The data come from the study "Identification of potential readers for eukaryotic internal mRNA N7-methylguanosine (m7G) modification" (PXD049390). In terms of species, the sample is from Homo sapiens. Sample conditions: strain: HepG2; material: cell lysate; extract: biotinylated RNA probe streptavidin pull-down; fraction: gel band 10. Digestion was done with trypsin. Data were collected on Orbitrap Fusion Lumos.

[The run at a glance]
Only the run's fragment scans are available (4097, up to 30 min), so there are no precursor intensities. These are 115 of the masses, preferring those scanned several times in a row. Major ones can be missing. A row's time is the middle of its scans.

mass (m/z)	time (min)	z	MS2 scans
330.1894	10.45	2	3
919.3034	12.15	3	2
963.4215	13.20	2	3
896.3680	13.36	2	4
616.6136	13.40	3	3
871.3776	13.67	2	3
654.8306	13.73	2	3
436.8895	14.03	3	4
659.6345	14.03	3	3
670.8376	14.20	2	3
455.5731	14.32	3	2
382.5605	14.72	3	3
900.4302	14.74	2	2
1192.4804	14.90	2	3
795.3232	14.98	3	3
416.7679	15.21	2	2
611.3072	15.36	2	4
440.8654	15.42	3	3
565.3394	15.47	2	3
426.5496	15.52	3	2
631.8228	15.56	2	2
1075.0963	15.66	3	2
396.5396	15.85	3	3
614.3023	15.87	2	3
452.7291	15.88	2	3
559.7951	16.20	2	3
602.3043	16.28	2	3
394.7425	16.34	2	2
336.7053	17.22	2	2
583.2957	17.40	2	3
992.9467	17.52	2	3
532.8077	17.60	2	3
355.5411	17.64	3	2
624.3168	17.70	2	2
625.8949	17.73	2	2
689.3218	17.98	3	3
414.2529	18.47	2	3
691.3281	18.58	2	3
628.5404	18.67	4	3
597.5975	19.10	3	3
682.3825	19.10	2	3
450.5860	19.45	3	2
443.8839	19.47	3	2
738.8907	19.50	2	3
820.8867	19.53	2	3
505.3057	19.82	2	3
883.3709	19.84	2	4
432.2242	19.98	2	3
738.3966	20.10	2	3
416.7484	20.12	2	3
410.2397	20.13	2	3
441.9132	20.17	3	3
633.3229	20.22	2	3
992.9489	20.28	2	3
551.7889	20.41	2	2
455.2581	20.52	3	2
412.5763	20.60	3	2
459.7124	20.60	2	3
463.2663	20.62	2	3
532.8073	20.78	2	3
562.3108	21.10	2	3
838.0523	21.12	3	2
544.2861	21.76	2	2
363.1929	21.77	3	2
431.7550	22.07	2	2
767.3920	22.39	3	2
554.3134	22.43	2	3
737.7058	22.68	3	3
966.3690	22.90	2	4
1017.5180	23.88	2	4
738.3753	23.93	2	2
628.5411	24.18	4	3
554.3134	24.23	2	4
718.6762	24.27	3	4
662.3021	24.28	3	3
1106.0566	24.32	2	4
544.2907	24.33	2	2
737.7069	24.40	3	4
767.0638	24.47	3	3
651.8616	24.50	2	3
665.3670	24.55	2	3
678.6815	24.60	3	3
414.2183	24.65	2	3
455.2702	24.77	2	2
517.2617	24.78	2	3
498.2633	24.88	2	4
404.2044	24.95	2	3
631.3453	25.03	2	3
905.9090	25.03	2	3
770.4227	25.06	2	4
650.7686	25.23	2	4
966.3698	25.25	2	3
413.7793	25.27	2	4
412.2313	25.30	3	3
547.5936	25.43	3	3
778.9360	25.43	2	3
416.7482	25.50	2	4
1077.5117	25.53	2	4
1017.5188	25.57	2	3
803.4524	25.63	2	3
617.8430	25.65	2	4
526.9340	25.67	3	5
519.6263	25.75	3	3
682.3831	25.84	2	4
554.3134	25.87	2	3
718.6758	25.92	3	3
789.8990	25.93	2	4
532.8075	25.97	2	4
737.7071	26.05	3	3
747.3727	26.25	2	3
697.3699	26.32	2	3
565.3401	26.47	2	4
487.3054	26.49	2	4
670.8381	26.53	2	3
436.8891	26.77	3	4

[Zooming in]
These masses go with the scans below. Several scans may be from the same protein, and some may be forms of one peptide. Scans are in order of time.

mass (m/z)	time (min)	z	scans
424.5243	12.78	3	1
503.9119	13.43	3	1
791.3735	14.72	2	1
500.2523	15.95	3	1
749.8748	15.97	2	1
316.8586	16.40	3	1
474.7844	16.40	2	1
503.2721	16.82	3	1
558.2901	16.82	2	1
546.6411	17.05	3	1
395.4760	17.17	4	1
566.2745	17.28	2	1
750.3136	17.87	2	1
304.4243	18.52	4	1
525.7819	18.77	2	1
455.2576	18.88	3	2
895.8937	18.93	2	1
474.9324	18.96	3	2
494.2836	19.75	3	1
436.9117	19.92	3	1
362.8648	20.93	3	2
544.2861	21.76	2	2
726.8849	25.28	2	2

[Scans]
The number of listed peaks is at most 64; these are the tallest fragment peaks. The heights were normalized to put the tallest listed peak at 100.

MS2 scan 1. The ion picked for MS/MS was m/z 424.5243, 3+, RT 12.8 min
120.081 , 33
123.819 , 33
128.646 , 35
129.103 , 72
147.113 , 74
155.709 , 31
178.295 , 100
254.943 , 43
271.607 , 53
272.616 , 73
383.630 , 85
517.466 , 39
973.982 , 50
Ions assigned: 147.113: y1 | 129.103: y1-H2O | 383.630: y6-H2O^2
ID: KPYVC[+57.0215]MEC[+57.0215]GK - 0.45
Source protein: Zinc finger protein 124 (ZNF124, Q15973) (or a close relative), if the peptide is right

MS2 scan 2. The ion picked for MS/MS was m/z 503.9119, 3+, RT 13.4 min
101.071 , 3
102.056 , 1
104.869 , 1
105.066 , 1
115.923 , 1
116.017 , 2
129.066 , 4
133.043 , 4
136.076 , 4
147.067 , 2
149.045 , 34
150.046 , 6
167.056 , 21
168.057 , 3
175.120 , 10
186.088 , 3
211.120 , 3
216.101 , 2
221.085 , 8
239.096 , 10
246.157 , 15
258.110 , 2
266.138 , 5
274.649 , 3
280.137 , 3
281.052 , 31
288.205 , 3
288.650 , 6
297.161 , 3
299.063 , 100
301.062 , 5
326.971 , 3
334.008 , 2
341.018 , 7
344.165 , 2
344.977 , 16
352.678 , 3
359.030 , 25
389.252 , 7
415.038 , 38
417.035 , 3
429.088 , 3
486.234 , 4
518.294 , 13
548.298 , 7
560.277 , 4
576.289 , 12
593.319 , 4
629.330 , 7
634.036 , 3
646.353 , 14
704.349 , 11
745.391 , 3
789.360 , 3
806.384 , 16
Ions assigned: 175.120: y1 | 288.205: y2 | 389.252: y3 | 518.294: y4 | 646.353: y5 | 806.384: y6 | 576.289: b5 | 288.650: b5^2 | 704.349: b6 | 352.678: b6^2 | 629.330: y5-NH3 | 789.360: y6-NH3 | 211.120: b2-NH3 | 280.137: b5-NH3^2 | 344.165: b6-NH3^2 | 548.298: a5 | 101.071: immonium Q | 102.056: immonium E | 133.043: immonium C(cam) | 136.076: immonium Y
ID: ARYNAQC[+57.0215]QETIR - 0.99
Source protein: Midkine (MDK, P21741)

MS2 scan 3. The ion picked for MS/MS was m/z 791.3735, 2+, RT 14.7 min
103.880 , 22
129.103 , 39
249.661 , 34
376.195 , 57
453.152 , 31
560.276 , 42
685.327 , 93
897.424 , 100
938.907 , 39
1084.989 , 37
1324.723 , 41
Ions assigned: 376.195: y4 | 685.327: y7 | 897.424: b7
ID: HLPDYRDPPDGSGR - 0.60
Source protein: CDKN2AIP N-terminal-like protein (CDKN2AIPNL, Q96HQ2), if the peptide is right

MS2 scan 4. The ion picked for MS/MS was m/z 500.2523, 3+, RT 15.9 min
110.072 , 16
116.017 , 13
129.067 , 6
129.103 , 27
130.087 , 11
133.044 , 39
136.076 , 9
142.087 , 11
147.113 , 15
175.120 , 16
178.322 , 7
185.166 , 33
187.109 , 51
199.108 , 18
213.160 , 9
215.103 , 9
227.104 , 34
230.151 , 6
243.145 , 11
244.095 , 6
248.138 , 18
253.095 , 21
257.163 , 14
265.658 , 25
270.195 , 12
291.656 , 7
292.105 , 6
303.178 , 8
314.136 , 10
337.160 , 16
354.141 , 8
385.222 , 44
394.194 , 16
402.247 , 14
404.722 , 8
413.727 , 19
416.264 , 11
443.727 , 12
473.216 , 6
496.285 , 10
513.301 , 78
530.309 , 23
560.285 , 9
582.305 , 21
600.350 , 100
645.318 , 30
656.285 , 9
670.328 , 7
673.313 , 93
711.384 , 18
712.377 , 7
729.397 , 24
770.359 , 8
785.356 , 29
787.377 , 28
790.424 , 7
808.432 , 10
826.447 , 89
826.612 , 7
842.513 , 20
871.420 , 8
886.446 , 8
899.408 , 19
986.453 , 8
Ions assigned: 175.120: y1 | 303.178: y2 | 416.264: y3 | 257.163: y4^2 | 600.350: y5 | 729.397: y6 | 826.447: y7 | 413.727: y7^2 | 270.195: b2 | 385.222: b3 | 673.313: b5 | 337.160: b5^2 | 770.359: b6 | 899.408: b7 | 711.384: y6-H2O | 808.432: y7-H2O | 404.722: y7-H2O^2 | 248.138: b4-H2O^2 | 656.285: b5-NH3 | 645.318: a5 | 871.420: a7 | 199.108: PE-CO internal | 227.104: PE internal | 244.095: DQ internal | 314.136: PES internal | 133.044: immonium C(cam)
ID: RLDQC[+57.0215]PESPLQR - 0.99
Source protein: Keratinocyte proline-rich protein (KPRP, Q5T749) (or a close relative), a common contaminant

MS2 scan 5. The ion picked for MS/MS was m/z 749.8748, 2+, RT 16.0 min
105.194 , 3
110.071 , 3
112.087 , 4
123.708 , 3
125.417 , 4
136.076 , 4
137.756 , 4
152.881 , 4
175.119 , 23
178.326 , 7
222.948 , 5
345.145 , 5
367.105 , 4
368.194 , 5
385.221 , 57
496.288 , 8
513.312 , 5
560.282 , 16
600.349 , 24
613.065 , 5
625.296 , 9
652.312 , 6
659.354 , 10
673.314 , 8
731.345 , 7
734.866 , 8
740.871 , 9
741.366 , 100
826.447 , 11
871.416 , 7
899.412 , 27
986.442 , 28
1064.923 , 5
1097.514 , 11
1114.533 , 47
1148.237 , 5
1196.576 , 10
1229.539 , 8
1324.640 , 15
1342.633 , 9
The same neutral mass as scan 4, in a different charge state and at about the same time. Shared peaks include that scan's b3, b5, b7, y1, y5 and y7.
Ions assigned: 175.119: y1 | 513.312: y4 | 600.349: y5 | 826.447: y7 | 1114.533: y9 | 1342.633: y11 | 385.221: b3 | 673.314: b5 | 899.412: b7 | 986.442: b8 | 1196.576: b10 | 1324.640: b11 | 496.288: y4-NH3 | 1097.514: y9-NH3 | 368.194: b3-NH3 | 871.416: a7 | 740.871: prec-H2O^2 | 741.366: prec-NH3^2 | 112.087: immonium R-NH3
ID: RLDQC[+57.0215]PESPLQR - 0.99
Source protein: Keratinocyte proline-rich protein (KPRP, Q5T749) (or a close relative), a common contaminant

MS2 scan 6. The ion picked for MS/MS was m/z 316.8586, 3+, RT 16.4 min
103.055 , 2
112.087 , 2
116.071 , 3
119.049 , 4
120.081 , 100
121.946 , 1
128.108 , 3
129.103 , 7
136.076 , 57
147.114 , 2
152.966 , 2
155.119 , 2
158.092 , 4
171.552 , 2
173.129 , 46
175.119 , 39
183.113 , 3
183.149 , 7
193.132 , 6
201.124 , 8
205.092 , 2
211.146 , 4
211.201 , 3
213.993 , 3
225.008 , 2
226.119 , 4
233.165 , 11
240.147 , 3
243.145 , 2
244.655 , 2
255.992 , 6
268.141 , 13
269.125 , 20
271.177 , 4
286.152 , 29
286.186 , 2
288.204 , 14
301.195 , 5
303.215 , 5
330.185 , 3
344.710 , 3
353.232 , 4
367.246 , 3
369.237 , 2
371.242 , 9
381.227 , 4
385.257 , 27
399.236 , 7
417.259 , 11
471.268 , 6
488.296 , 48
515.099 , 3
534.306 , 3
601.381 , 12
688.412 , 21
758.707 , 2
Ions assigned: 175.119: y1 | 303.215: y2 | 417.259: y3 | 488.296: y4 | 244.655: y4^2 | 601.381: y5 | 301.195: y5^2 | 688.412: y6 | 344.710: y6^2 | 158.092: y1-NH3 | 286.186: y2-NH3 | 471.268: y4-NH3 | 330.185: b3-H2O | 233.165: a2 | 173.129: LS-CO internal | 183.113: LS-H2O internal | 201.124: LS internal | 243.145: NK internal | 112.087: immonium R-NH3 | 120.081: immonium F
ID: FLSLANKR - 0.99
Source protein: U3 small nucleolar RNA-associated protein NOL7 (NOL7, Q9UMY1)

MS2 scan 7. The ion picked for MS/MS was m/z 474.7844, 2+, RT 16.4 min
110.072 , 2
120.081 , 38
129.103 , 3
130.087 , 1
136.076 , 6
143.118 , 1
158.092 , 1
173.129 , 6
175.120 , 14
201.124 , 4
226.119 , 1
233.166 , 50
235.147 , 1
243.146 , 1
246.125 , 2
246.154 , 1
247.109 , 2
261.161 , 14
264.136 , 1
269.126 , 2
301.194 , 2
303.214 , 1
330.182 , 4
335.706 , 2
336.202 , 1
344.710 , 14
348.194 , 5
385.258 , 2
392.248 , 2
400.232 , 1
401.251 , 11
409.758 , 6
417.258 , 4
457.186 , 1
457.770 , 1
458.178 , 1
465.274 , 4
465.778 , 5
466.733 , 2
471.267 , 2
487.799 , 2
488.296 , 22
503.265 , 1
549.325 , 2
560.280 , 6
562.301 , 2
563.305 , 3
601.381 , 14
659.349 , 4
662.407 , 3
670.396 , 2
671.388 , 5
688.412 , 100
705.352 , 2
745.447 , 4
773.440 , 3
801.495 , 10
Same neutral mass as scan 6, in a different charge state and at about the same time. Shared peaks include scan 6's y1, y2, y3, y4, y5, y5^2, y6 and y6^2.
Ions assigned: 175.120: y1 | 303.214: y2 | 417.258: y3 | 488.296: y4 | 601.381: y5 | 301.194: y5^2 | 688.412: y6 | 344.710: y6^2 | 801.495: y7 | 401.251: y7^2 | 261.161: b2 | 348.194: b3 | 158.092: y1-NH3 | 400.232: y3-NH3 | 471.267: y4-NH3 | 670.396: y6-H2O | 671.388: y6-NH3 | 335.706: y6-H2O^2 | 392.248: y7-H2O^2 | 330.182: b3-H2O | 233.166: a2 | 465.778: prec-H2O^2 | 173.129: LS-CO internal | 201.124: LS internal | 243.146: NK internal | 120.081: immonium F
ID: FLSLANKR - 0.99
Source protein: U3 small nucleolar RNA-associated protein NOL7 (NOL7, Q9UMY1)

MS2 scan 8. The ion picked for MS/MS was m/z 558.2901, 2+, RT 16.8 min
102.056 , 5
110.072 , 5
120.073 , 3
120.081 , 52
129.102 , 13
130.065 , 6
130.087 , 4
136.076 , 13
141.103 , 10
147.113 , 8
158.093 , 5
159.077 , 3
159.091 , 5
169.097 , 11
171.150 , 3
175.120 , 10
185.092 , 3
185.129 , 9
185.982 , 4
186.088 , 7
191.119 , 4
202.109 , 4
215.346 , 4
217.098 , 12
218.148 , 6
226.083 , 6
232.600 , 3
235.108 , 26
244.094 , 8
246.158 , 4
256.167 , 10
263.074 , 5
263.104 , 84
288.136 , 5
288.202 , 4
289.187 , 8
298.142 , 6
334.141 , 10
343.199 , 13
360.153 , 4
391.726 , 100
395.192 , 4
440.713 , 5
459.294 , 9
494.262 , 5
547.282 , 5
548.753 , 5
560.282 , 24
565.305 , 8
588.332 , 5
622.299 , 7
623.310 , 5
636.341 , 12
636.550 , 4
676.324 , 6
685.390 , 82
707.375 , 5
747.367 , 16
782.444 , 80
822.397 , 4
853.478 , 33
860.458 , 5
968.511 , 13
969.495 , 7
Ions assigned: 147.113: y1 | 218.148: y2 | 289.187: y3 | 459.294: y5 | 588.332: y6 | 685.390: y7 | 343.199: y7^2 | 782.444: y8 | 391.726: y8^2 | 853.478: y9 | 968.511: y10 | 263.104: b2 | 334.141: b3 | 129.102: y1-H2O | 130.087: y1-NH3 | 235.108: a2 | 141.103: AP-CO internal | 169.097: AP internal | 298.142: PEA internal | 395.192: APPE internal | 494.262: PPEAV internal | 102.056: immonium E | 120.081: immonium F
ID: FDAPPEAVAAK - 0.99
Source protein: Secretoglobin family 1D member 2 (SCGB1D2, O95969)

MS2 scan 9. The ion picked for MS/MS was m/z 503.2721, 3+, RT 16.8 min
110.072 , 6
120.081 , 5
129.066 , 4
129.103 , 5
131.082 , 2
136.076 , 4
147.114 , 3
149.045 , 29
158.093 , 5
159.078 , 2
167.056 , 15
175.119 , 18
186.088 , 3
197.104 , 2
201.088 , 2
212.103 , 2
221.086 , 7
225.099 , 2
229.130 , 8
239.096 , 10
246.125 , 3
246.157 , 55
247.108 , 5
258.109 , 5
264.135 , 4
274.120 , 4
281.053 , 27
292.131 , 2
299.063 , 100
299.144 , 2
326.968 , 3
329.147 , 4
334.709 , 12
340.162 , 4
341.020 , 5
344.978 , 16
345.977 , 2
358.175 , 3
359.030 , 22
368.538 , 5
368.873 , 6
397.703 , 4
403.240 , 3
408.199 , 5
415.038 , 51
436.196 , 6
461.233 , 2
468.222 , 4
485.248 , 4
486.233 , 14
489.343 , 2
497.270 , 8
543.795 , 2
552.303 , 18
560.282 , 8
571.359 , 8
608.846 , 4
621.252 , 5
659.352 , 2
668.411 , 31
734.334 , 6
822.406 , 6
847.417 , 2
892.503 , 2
Ions assigned: 175.119: y1 | 571.359: y5 | 668.411: y6 | 334.709: y6^2 | 403.240: y7^2 | 892.503: y8 | 552.303: y10^2 | 368.538: y10^3 | 608.846: y11^2 | 292.131: b2 | 158.093: y1-NH3 | 543.795: y10-NH3^2 | 274.120: b2-H2O | 264.135: a2 | 497.270: prec-H2O^3 | 436.196: PNSH internal | 110.072: immonium H | 136.076: immonium Y | 368.873: y10^3 M+1
ID: QYLPNSHPPTVVR - 0.99
Source protein: Kappa-casein (CSN3, P07498)

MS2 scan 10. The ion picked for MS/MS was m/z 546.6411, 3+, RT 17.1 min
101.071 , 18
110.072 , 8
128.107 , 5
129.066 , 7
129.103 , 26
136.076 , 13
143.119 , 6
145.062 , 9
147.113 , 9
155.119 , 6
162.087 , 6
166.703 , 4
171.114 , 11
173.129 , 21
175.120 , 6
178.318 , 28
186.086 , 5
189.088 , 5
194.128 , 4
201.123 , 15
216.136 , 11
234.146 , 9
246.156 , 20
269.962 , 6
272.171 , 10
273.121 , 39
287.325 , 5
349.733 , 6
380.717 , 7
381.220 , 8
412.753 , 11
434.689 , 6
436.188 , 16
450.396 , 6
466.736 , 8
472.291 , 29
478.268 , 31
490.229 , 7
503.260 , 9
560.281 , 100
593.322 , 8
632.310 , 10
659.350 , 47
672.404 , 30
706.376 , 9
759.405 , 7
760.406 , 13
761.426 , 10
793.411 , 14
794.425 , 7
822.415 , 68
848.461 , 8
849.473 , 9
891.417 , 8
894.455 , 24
Ions assigned: 147.113: y1 | 234.146: y2 | 381.220: y3 | 478.268: y4 | 706.376: y6 | 793.411: y7 | 894.455: y8 | 216.136: b2 | 129.103: y1-H2O
ID: SKSKITVTSEVPFSK - 0.90
Source protein: Large ribosomal subunit protein eL22 (RPL22, P35268)

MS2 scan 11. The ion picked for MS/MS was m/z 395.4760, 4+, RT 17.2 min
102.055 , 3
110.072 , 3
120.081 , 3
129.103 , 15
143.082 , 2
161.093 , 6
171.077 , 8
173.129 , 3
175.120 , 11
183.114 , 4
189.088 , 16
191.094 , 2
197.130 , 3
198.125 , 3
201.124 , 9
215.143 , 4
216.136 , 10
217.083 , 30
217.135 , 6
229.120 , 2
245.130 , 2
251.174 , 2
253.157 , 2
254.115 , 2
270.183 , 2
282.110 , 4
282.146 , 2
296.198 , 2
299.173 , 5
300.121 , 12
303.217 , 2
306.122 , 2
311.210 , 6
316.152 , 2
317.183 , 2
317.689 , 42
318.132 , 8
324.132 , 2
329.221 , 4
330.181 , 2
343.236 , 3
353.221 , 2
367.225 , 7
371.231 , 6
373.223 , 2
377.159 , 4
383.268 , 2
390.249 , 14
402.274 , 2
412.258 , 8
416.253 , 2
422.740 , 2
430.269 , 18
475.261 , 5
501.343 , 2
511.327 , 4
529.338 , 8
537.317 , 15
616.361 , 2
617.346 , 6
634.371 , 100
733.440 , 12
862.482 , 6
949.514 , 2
Ions assigned: 175.120: y1 | 303.217: y2 | 390.249: y3 | 537.317: y4 | 634.371: y5 | 317.689: y5^2 | 733.440: y6 | 367.225: y6^2 | 862.482: y7 | 949.514: y8 | 475.261: y8^2 | 216.136: b2 | 329.221: b3 | 430.269: b4 | 529.338: b5 | 373.223: y3-NH3 | 616.361: y5-H2O | 617.346: y5-NH3 | 422.740: y7-H2O^2 | 198.125: b2-H2O | 311.210: b3-H2O | 412.258: b4-H2O | 511.327: b5-H2O | 402.274: a4 | 501.343: a5 | 161.093: TS-CO internal | 171.077: TS-H2O internal | 173.129: TV-CO internal | 183.114: TV-H2O internal | 189.088: TS internal | 197.130: VP internal | 201.124: TV internal | 217.083: SE internal | 217.135: PF-CO internal | 229.120: EV internal | 245.130: PF internal | 300.121: TSE-H2O internal | 316.152: SEV internal | 318.132: TSE internal | 343.236: KIT internal | 102.055: immonium E | 120.081: immonium F
ID: SKITVTSEVPFSKR - 0.98
Source protein: Large ribosomal subunit protein eL22 (RPL22, P35268)

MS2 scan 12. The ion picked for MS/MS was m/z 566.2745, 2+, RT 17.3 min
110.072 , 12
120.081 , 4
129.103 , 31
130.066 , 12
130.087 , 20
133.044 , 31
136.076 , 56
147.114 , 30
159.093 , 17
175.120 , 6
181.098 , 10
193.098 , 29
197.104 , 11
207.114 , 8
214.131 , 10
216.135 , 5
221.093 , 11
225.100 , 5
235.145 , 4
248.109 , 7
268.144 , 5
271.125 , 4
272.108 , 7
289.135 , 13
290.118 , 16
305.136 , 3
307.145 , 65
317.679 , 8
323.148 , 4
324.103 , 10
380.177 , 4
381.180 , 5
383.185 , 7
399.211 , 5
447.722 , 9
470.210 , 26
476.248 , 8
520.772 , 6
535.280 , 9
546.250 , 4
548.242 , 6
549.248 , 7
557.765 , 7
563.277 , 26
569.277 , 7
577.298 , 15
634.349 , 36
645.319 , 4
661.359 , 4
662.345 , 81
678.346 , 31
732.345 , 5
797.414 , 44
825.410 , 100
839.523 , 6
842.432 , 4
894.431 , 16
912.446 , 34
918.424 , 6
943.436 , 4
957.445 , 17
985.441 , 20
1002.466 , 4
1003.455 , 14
Ions assigned: 147.114: y1 | 307.145: y2 | 470.210: y3 | 569.277: y4 | 732.345: y5 | 918.424: y6 | 214.131: b2 | 563.277: b4 | 662.345: b5 | 825.410: b6 | 985.441: b7 | 129.103: y1-H2O | 130.087: y1-NH3 | 289.135: y2-H2O | 290.118: y2-NH3 | 197.104: b2-NH3 | 383.185: b3-NH3 | 546.250: b4-NH3 | 645.319: b5-NH3 | 535.280: a4 | 634.349: a5 | 797.414: a6 | 957.445: a7 | 557.765: prec-NH3^2 | 324.103: YC[+57.0215] internal | 133.044: immonium C(cam) | 136.076: immonium Y | 159.093: immonium W
ID: GRWYVYC[+57.0215]K - 0.99
Source protein: Large ribosomal subunit protein bL36m (MRPL36, Q9P0J6)

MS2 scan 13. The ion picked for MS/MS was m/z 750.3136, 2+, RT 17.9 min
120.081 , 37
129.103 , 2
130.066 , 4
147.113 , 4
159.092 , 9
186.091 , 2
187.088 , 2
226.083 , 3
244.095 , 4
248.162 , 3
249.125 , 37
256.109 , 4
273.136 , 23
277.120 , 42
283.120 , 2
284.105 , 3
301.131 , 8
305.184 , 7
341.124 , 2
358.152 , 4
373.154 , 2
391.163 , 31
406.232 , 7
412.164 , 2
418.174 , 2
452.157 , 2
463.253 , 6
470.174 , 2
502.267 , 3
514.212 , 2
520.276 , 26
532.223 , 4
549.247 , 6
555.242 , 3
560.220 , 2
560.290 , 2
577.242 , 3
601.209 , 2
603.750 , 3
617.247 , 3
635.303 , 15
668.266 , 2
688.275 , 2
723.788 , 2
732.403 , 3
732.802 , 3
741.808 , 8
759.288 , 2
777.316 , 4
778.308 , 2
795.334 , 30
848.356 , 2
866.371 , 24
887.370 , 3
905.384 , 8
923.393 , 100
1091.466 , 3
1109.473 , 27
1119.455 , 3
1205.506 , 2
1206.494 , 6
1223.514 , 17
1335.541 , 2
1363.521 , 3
Ions assigned: 147.113: y1 | 248.162: y2 | 305.184: y3 | 406.232: y4 | 463.253: y5 | 520.276: y6 | 635.303: y7 | 795.334: y8 | 866.371: y9 | 923.393: y10 | 1109.473: y11 | 555.242: y11^2 | 1223.514: y12 | 277.120: b2 | 391.163: b3 | 577.242: b4 | 129.103: y1-H2O | 502.267: y6-H2O | 777.316: y8-H2O | 778.308: y8-NH3 | 848.356: y9-H2O | 905.384: y10-H2O | 1091.466: y11-H2O | 1205.506: y12-H2O | 1206.494: y12-NH3 | 603.750: y12-NH3^2 | 1335.541: y13-NH3 | 668.266: y13-NH3^2 | 373.154: b3-H2O | 560.220: b4-NH3 | 688.275: b6-NH3 | 249.125: a2 | 549.247: a4 | 741.808: prec-NH3^2 | 226.083: EN-H2O internal | 244.095: EN internal | 273.136: NW-CO internal | 301.131: NW internal | 358.152: NWG internal | 120.081: immonium F | 159.092: immonium W
ID: FENWGAC[+57.0215]DGGTGTK - 0.99
Source protein: Midkine (MDK, P21741)

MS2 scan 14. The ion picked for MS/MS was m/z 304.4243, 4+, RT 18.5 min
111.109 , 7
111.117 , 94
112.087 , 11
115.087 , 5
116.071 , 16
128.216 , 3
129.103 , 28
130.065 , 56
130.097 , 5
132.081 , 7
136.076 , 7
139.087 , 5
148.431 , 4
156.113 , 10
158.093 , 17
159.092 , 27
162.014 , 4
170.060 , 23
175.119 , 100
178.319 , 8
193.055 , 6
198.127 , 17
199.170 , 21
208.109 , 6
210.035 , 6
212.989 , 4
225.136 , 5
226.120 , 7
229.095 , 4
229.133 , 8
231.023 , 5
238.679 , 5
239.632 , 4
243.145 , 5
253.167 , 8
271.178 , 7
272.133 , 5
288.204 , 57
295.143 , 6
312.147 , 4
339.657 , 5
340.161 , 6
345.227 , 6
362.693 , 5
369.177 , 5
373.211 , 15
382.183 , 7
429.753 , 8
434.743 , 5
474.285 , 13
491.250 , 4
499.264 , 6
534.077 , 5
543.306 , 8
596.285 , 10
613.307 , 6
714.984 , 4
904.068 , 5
Ions assigned: 175.119: y1 | 288.204: y2 | 474.285: y3 | 373.211: y5^2 | 429.753: y6^2 | 243.145: b2 | 158.093: y1-NH3 | 271.178: y2-NH3 | 229.133: y3-NH3^2 | 225.136: b2-H2O | 226.120: b2-NH3 | 340.161: b3-NH3 | 362.693: b6-NH3^2 | 499.264: NLRD internal | 112.087: immonium R-NH3 | 159.092: immonium W
ID: KNNLRDWLR - 0.99
Source protein: Large ribosomal subunit protein eL22 (RPL22, P35268) (or a close relative)

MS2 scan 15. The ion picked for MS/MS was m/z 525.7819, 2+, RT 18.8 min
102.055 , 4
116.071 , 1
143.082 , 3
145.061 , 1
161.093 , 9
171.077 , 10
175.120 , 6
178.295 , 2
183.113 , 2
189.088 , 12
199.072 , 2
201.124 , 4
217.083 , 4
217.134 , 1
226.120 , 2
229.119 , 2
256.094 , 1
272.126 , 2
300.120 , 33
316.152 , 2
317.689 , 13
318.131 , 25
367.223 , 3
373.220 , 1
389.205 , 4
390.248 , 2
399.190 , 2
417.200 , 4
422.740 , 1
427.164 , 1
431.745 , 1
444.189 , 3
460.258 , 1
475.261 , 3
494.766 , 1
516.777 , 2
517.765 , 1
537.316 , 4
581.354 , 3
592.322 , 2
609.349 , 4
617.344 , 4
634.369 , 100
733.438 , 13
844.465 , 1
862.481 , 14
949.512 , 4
Against scan 11, the neutral mass is about 528.33 Da lighter. Recurring here: scan 11's y4, y5, y5^2, y6, y6^2, y7, y8 and y8^2.
Ions assigned: 175.120: y1 | 390.248: y3 | 537.316: y4 | 634.369: y5 | 317.689: y5^2 | 733.438: y6 | 367.223: y6^2 | 862.481: y7 | 431.745: y7^2 | 949.512: y8 | 475.261: y8^2 | 189.088: b2 | 318.131: b3 | 417.200: b4 | 373.220: y3-NH3 | 617.344: y5-NH3 | 844.465: y7-H2O | 422.740: y7-H2O^2 | 171.077: b2-H2O | 300.120: b3-H2O | 399.190: b4-H2O | 161.093: a2 | 389.205: a4 | 516.777: prec-H2O^2 | 199.072: SE-H2O internal | 201.124: EV-CO internal | 217.083: SE internal | 229.119: EV internal | 316.152: SEV internal | 460.258: PFSK internal | 102.055: immonium E
ID: TSEVPFSKR - 0.99
Source protein: Large ribosomal subunit protein eL22 (RPL22, P35268)

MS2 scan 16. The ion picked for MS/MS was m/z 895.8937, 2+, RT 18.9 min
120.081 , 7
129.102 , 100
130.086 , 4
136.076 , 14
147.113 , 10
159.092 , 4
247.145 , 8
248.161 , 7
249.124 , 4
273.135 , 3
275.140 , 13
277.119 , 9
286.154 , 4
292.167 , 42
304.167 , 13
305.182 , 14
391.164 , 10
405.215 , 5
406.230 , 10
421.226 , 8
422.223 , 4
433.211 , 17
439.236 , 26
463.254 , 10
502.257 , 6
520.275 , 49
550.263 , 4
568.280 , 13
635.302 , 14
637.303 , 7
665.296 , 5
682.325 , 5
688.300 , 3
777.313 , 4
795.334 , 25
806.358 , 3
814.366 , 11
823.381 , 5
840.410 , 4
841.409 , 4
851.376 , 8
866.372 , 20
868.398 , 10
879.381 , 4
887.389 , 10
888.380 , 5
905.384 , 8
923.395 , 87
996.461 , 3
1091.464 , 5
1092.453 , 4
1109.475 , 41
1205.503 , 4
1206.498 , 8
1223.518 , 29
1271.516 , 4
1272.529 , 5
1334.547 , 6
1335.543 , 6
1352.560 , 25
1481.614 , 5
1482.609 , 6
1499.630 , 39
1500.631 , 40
Relative to scan 13, this peptide measures about 291.16 Da heavier. The peaks in common include that scan's y5, y6, y7, y8, y9, y10, y11 and y12. Moved by the same mass: that scan's b2 to 568.280 (b4 here), b3 to 682.325 (b5 here), b4 to 868.398 (b6 here).
Ions assigned: 147.113: y1 | 248.161: y2 | 305.182: y3 | 406.230: y4 | 463.254: y5 | 520.275: y6 | 635.302: y7 | 795.334: y8 | 866.372: y9 | 923.395: y10 | 1109.475: y11 | 1223.518: y12 | 1352.560: y13 | 1499.630: y14 | 814.366: y15^2 | 292.167: b2 | 439.236: b3 | 568.280: b4 | 682.325: b5 | 868.398: b6 | 996.461: b8 | 1271.516: b10 | 129.102: y1-H2O | 130.086: y1-NH3 | 905.384: y10-H2O | 1091.464: y11-H2O | 1092.453: y11-NH3 | 1205.503: y12-H2O | 1206.498: y12-NH3 | 1334.547: y13-H2O | 1335.543: y13-NH3 | 1481.614: y14-H2O | 1482.609: y14-NH3 | 275.140: b2-NH3 | 421.226: b3-H2O | 550.263: b4-H2O | 665.296: b5-NH3 | 851.376: b6-NH3 | 840.410: a6 | 887.389: prec-NH3^2 | 249.124: FE-CO internal | 277.119: FE internal | 391.164: FEN internal | 405.215: KFE internal | 120.081: immonium F | 136.076: immonium Y | 159.092: immonium W | 841.409: a6 M+1 | 1272.529: b10 M+1 | 1500.631: y14 M+1
ID: YKFENWGAC[+57.0215]DGGTGTK - 0.99
Source protein: Midkine (MDK, P21741)

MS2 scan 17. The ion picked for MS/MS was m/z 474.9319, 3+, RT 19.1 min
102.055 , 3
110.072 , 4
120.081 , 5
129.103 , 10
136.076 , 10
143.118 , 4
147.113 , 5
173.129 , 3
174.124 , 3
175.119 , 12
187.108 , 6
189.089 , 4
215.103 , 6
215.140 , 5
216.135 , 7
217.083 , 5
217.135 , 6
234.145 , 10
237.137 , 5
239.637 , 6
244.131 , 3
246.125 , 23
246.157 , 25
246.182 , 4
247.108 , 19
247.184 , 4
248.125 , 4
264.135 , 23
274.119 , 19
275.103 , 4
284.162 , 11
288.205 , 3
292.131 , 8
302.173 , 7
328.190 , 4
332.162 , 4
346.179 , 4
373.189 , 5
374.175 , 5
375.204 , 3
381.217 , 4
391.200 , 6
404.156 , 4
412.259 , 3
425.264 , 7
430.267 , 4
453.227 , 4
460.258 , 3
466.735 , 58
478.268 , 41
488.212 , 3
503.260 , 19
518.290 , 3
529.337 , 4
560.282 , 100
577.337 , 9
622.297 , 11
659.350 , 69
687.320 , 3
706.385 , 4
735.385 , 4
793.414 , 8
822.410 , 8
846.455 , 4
Relative to scan 11, this peptide measures about 156.10 Da lighter. Recurring here: that scan's b2, b4 and b5. Moved by the same mass, divided by the ion's charge: that scan's y2 to 147.113 (y1 here), y3 to 234.145 (y2 here), y4 to 381.217 (y3 here), y5 to 478.268 (y4 here), y5^2 to 239.637 (y4^2 here).
Ions assigned: 147.113: y1 | 234.145: y2 | 381.217: y3 | 478.268: y4 | 239.637: y4^2 | 577.337: y5 | 706.385: y6 | 793.414: y7 | 216.135: b2 | 430.267: b4 | 529.337: b5 | 846.455: b8 | 129.103: y1-H2O | 460.258: y4-H2O | 412.259: b4-H2O | 102.055: immonium E | 120.081: immonium F
ID: SKITVTSEVPFSK - 0.99
Source protein: Large ribosomal subunit protein eL22 (RPL22, P35268)

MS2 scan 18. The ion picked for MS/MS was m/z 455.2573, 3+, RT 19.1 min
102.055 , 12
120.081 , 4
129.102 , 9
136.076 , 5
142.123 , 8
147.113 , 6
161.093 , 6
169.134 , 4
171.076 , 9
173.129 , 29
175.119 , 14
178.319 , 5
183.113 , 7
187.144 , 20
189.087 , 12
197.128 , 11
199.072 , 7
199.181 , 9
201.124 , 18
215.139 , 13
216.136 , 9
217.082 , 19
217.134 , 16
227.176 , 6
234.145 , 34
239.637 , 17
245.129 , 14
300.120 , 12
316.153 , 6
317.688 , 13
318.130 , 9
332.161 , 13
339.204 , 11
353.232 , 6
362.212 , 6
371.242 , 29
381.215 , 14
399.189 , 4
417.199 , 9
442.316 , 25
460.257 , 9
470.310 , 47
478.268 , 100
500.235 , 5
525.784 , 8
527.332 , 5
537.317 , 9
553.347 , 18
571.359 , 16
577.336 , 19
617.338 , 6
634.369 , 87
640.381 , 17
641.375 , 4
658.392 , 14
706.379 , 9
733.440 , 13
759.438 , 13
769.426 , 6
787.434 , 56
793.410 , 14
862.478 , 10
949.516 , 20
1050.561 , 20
Compared with scan 11, this peptide measures about 215.12 Da lighter. The peaks in common include scan 11's y1, y4, y5, y5^2, y6, y7 and y8. Moved by the same mass: scan 11's b4 to 215.139 (b2 here).
Ions assigned: 175.119: y1 | 537.317: y4 | 634.369: y5 | 317.688: y5^2 | 733.440: y6 | 862.478: y7 | 949.516: y8 | 1050.561: y9 | 525.784: y9^2 | 215.139: b2 | 617.338: y5-NH3 | 197.128: b2-H2O | 187.144: a2 | 300.120: TSE-H2O internal | 316.153: SEV internal | 318.130: TSE internal | 332.161: PFS internal | 417.199: VTSE internal | 460.257: PFSK internal | 102.055: immonium E | 120.081: immonium F
ID: ITVTSEVPFSKR - 0.99
Source protein: Large ribosomal subunit protein eL22 (RPL22, P35268)

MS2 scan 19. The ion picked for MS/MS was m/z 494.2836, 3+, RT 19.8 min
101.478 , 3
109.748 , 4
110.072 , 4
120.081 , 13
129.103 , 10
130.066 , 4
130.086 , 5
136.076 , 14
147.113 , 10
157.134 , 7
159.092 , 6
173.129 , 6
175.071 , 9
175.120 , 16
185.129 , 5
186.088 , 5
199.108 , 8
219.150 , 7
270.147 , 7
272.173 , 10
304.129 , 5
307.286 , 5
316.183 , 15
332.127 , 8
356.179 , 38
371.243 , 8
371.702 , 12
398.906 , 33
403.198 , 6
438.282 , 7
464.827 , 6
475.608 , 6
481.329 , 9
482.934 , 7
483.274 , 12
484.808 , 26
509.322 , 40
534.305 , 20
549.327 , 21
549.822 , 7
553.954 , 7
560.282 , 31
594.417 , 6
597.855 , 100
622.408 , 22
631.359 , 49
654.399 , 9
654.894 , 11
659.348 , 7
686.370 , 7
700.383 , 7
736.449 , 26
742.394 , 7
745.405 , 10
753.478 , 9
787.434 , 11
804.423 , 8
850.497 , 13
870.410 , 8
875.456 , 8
Ions assigned: 175.120: y1 | 272.173: y2 | 371.243: y3 | 534.305: y4 | 631.359: y5 | 316.183: y5^2 | 745.405: y6 | 438.282: b4 | 509.322: b5 | 622.408: b6 | 736.449: b7 | 850.497: b8 | 481.329: a5 | 136.076: immonium Y
ID: RPAIAINNPYVPR - 0.99
Source protein: Kappa-casein (CSN3, P07498)

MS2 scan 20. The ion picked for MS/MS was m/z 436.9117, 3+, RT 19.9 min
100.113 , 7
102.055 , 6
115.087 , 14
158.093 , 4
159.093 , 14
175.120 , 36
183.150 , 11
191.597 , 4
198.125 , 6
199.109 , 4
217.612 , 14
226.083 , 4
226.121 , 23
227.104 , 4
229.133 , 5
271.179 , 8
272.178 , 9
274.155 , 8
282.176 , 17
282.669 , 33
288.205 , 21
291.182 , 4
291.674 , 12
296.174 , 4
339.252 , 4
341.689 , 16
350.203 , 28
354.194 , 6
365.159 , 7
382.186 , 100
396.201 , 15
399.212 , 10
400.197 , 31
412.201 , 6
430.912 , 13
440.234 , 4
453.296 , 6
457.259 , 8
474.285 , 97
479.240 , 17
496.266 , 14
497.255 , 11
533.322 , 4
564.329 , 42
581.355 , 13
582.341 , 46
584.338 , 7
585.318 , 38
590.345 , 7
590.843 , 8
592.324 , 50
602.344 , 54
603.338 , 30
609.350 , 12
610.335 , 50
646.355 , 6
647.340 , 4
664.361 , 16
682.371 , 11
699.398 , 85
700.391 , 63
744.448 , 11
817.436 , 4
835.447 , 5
Ions assigned: 175.120: y1 | 288.205: y2 | 474.285: y3 | 399.212: b4 | 496.266: b5 | 609.350: b6 | 835.447: b8 | 158.093: y1-NH3 | 271.179: y2-NH3 | 457.259: y3-NH3 | 229.133: y3-NH3^2 | 585.318: y4-H2O | 682.371: y5-H2O | 341.689: y5-H2O^2 | 382.186: b4-NH3 | 191.597: b4-NH3^2 | 479.240: b5-NH3 | 592.324: b6-NH3 | 296.174: b6-H2O^2 | 817.436: b8-H2O | 581.355: a6 | 430.912: prec-H2O^3 | 198.125: QP-CO internal | 199.109: PE-CO internal | 226.121: QP internal | 227.104: PE internal | 102.055: immonium E | 159.093: immonium W
ID: GRGQPLPEWLR - 0.70 / GRGQPLPWELR - 0.05
Two adjacent residues could be the other way round.

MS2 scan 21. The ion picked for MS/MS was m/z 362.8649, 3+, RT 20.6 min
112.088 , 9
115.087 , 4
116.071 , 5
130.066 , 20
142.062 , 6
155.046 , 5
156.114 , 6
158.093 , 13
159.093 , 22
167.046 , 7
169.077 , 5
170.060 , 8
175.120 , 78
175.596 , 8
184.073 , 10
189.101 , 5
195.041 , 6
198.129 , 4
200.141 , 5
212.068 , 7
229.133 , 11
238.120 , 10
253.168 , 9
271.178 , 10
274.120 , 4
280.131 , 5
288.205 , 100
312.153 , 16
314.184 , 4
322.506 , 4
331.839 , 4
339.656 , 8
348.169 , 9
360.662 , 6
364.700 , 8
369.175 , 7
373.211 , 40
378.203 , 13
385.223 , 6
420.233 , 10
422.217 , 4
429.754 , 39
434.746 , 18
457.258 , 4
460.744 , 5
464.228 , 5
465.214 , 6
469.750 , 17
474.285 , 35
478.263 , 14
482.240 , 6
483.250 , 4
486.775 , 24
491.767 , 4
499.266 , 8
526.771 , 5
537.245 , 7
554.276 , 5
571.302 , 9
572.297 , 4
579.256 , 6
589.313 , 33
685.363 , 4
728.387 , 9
Against scan 14, this peptide measures about 128.10 Da lighter. Shared peaks include scan 14's y1, y2, y3, y5^2 and y6^2.
Ions assigned: 175.120: y1 | 288.205: y2 | 474.285: y3 | 589.313: y4 | 373.211: y5^2 | 429.754: y6^2 | 486.775: y7^2 | 158.093: y1-NH3 | 271.178: y2-NH3 | 457.258: y3-NH3 | 229.133: y3-NH3^2 | 571.302: y4-H2O | 728.387: y5-NH3 | 364.700: y5-NH3^2 | 478.263: y7-NH3^2 | 212.068: b2-NH3 | 314.184: a3 | 385.223: LRD internal | 499.266: NLRD internal | 112.088: immonium R-NH3 | 159.093: immonium W
ID: NNLRDWLR - 0.99
Source protein: Large ribosomal subunit protein eL22 (RPL22, P35268) (or a close relative)

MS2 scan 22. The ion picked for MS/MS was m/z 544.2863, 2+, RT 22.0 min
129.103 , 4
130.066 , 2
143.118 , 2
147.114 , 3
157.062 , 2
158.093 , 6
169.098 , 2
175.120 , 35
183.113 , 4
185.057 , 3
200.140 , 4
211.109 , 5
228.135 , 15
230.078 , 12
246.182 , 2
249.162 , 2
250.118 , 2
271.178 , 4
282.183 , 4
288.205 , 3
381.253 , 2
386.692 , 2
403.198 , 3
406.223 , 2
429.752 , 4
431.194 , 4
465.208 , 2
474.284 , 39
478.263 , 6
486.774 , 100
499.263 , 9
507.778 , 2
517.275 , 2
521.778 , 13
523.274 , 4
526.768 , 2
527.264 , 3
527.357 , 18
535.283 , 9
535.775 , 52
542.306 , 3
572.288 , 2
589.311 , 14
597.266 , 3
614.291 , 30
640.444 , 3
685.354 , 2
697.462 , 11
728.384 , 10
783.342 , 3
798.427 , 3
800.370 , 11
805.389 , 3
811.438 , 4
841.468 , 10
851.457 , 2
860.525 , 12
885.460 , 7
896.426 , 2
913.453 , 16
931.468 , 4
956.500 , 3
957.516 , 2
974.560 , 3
Compared with scan 21, this peptide measures about 0.99 Da heavier. Recurring here: that scan's y1, y2, y3, y4, y6^2 and y7^2.
Ions assigned: 175.120: y1 | 288.205: y2 | 474.284: y3 | 589.311: y4 | 429.752: y6^2 | 486.774: y7^2 | 230.078: b2 | 499.263: b4 | 614.291: b5 | 800.370: b6 | 913.453: b7 | 158.093: y1-NH3 | 271.178: y2-NH3 | 572.288: y4-NH3 | 728.384: y5-NH3 | 841.468: y6-NH3 | 478.263: y7-NH3^2 | 597.266: b5-NH3 | 783.342: b6-NH3 | 896.426: b7-NH3 | 885.460: a7 | 535.283: prec-H2O^2 | 535.775: prec-NH3^2 | 200.140: NL-CO internal | 228.135: NL internal
ID: N[+0.9840]NLRDWLR - 0.95
Source protein: Large ribosomal subunit protein eL22 (RPL22, P35268) (or a close relative)

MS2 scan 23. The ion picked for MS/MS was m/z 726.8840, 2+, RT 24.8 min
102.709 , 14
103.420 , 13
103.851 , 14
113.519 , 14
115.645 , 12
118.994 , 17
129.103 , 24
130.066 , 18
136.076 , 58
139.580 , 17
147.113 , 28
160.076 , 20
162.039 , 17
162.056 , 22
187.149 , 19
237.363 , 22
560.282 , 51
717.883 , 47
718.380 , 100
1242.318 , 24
Ions assigned: none
ID: none found

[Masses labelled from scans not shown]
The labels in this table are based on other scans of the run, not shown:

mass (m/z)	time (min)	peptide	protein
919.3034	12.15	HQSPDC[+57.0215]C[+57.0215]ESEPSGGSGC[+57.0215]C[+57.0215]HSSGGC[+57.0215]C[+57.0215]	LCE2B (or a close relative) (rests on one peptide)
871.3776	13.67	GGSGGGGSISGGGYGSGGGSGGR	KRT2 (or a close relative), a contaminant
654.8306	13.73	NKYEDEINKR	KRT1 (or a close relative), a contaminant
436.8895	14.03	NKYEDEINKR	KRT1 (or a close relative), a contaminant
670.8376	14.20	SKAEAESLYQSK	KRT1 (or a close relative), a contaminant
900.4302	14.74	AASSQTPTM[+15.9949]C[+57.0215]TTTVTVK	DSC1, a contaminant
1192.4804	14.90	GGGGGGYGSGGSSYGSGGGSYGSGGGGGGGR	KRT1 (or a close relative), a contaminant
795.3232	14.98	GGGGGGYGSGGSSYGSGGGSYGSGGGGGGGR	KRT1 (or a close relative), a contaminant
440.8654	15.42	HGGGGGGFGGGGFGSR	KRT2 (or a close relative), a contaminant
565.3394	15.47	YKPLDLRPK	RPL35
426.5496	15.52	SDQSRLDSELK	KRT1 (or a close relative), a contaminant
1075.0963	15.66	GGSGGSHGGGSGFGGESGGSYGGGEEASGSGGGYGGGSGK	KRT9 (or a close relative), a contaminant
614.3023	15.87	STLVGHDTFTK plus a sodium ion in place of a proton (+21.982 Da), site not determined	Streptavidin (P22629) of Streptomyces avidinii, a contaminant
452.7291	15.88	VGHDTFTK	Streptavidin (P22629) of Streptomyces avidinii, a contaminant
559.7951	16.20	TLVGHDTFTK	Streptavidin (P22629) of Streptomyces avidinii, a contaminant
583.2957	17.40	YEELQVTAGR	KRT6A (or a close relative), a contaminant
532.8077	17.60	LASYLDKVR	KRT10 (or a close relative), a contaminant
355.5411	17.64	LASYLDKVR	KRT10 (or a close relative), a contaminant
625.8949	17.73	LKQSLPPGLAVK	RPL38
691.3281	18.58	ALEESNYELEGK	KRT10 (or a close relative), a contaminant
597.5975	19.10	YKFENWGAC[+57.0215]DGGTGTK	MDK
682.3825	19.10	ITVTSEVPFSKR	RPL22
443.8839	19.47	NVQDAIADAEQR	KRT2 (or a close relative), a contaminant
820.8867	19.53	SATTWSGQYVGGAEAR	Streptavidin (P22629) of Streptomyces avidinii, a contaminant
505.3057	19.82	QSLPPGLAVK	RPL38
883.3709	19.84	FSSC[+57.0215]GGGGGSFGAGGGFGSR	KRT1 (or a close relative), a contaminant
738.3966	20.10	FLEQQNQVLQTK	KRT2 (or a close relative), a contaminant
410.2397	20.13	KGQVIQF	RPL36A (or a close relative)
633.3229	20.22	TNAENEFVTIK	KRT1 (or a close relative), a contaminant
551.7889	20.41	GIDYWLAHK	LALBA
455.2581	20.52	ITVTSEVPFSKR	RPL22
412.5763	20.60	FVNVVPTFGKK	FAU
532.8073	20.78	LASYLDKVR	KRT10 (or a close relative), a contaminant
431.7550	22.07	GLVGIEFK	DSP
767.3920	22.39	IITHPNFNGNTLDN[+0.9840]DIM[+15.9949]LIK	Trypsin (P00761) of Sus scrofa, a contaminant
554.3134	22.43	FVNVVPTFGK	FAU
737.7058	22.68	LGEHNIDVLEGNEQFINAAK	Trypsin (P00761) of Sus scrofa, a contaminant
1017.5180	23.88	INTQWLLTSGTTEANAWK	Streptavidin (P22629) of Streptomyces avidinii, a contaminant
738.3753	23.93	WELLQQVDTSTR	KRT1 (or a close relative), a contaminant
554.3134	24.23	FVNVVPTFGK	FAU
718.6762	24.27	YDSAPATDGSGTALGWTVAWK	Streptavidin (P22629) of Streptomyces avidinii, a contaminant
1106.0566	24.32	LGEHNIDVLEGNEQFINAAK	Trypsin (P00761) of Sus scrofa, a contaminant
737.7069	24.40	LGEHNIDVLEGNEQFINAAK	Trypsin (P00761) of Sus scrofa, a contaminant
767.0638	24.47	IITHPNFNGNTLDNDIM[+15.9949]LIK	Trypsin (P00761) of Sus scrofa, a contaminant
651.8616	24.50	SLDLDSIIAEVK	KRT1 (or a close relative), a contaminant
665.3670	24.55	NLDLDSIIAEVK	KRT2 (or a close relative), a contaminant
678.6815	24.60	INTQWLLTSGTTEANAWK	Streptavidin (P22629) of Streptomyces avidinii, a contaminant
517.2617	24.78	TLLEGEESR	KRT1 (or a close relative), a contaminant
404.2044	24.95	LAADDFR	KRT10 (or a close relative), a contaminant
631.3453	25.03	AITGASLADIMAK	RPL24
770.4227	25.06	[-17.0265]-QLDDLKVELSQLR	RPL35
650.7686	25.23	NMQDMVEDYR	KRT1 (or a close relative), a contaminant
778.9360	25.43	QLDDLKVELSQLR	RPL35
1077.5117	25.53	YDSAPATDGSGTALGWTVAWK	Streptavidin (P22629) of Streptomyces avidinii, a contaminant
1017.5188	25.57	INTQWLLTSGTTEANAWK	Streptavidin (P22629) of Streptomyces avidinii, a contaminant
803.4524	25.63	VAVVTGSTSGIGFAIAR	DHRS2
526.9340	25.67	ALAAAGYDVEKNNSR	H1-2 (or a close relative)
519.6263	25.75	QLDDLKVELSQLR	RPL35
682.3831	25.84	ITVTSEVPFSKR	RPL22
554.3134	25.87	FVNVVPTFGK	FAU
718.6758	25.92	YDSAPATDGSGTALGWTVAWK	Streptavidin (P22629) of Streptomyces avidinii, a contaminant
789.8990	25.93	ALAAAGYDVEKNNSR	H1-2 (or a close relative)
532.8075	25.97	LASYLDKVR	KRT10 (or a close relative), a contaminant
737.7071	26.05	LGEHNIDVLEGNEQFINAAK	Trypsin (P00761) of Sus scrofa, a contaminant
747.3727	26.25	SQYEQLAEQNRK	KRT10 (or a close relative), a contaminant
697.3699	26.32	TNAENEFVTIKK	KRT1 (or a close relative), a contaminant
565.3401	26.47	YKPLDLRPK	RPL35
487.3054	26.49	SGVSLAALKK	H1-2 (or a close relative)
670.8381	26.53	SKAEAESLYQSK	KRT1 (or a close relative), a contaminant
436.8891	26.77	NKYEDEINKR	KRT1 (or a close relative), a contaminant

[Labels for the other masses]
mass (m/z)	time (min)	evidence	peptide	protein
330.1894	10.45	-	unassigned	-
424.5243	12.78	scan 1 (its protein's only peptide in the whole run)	KPYVC[+57.0215]MEC[+57.0215]GK (only a guess)	ZNF124 (or a close relative), if the peptide is right (rests on one peptide)
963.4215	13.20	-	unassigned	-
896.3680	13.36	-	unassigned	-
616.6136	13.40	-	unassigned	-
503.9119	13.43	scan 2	ARYNAQC[+57.0215]QETIR	MDK
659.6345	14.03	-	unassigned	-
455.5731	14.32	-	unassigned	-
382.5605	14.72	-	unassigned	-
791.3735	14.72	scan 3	HLPDYRDPPDGSGR (uncertain)	CDKN2AIPNL, if the peptide is right
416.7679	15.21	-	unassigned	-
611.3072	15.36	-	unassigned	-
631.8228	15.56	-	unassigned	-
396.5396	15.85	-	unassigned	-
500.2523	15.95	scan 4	RLDQC[+57.0215]PESPLQR	KPRP (or a close relative), a contaminant
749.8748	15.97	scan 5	RLDQC[+57.0215]PESPLQR	KPRP (or a close relative), a contaminant
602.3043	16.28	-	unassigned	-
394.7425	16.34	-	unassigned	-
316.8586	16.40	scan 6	FLSLANKR	NOL7
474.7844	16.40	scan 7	FLSLANKR	NOL7
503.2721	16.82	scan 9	QYLPNSHPPTVVR	CSN3
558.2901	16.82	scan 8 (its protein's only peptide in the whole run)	FDAPPEAVAAK	SCGB1D2 (rests on one peptide)
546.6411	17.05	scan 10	SKSKITVTSEVPFSK	RPL22
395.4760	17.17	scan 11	SKITVTSEVPFSKR	RPL22
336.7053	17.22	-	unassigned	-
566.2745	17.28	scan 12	GRWYVYC[+57.0215]K	MRPL36
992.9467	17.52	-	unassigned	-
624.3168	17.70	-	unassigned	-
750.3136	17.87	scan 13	FENWGAC[+57.0215]DGGTGTK	MDK
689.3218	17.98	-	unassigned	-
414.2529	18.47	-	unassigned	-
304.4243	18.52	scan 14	KNNLRDWLR	RPL22 (or a close relative)
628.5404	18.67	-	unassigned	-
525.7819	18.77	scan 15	TSEVPFSKR	RPL22
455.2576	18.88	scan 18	ITVTSEVPFSKR	RPL22
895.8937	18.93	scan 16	YKFENWGAC[+57.0215]DGGTGTK	MDK
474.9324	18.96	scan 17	SKITVTSEVPFSK	RPL22
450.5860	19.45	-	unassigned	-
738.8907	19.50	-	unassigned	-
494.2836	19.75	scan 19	RPAIAINNPYVPR	CSN3
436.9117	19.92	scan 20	GRGQPLPEWLR (uncertain)	-
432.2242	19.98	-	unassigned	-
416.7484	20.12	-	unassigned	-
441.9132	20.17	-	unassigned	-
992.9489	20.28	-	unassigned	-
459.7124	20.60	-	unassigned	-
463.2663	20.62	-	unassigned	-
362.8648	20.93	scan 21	NNLRDWLR	RPL22 (or a close relative)
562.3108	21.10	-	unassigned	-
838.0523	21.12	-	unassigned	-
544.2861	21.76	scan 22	N[+0.9840]NLRDWLR	RPL22 (or a close relative)
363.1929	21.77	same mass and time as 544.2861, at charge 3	N[+0.9840]NLRDWLR	RPL22 (or a close relative)
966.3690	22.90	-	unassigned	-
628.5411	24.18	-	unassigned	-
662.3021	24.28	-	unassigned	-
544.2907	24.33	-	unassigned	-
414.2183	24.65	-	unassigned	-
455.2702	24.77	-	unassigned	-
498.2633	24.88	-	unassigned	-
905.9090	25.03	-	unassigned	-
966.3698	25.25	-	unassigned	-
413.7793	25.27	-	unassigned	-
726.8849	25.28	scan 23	unassigned	-
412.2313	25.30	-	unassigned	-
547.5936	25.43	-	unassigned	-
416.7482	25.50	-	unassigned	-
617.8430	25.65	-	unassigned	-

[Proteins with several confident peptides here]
- Scans 2, 13 and 16: 3 peptides of Midkine (MDK, P21741). These scans cover residues 86-101 and 110-121 of its 143 residues.
- Scans 9 and 19: 2 peptides of Kappa-casein (CSN3, P07498). These scans cover residues 66-78 and 97-109 of its 182 residues.
- Scans 10, 11, 14, 15, 17, 18, 21 and 22: 7 peptides of Large ribosomal subunit protein eL22 (RPL22, P35268). These scans cover residues 66-81 and 93-101 of its 128 residues. 2 of the peptides could also come from a close relative.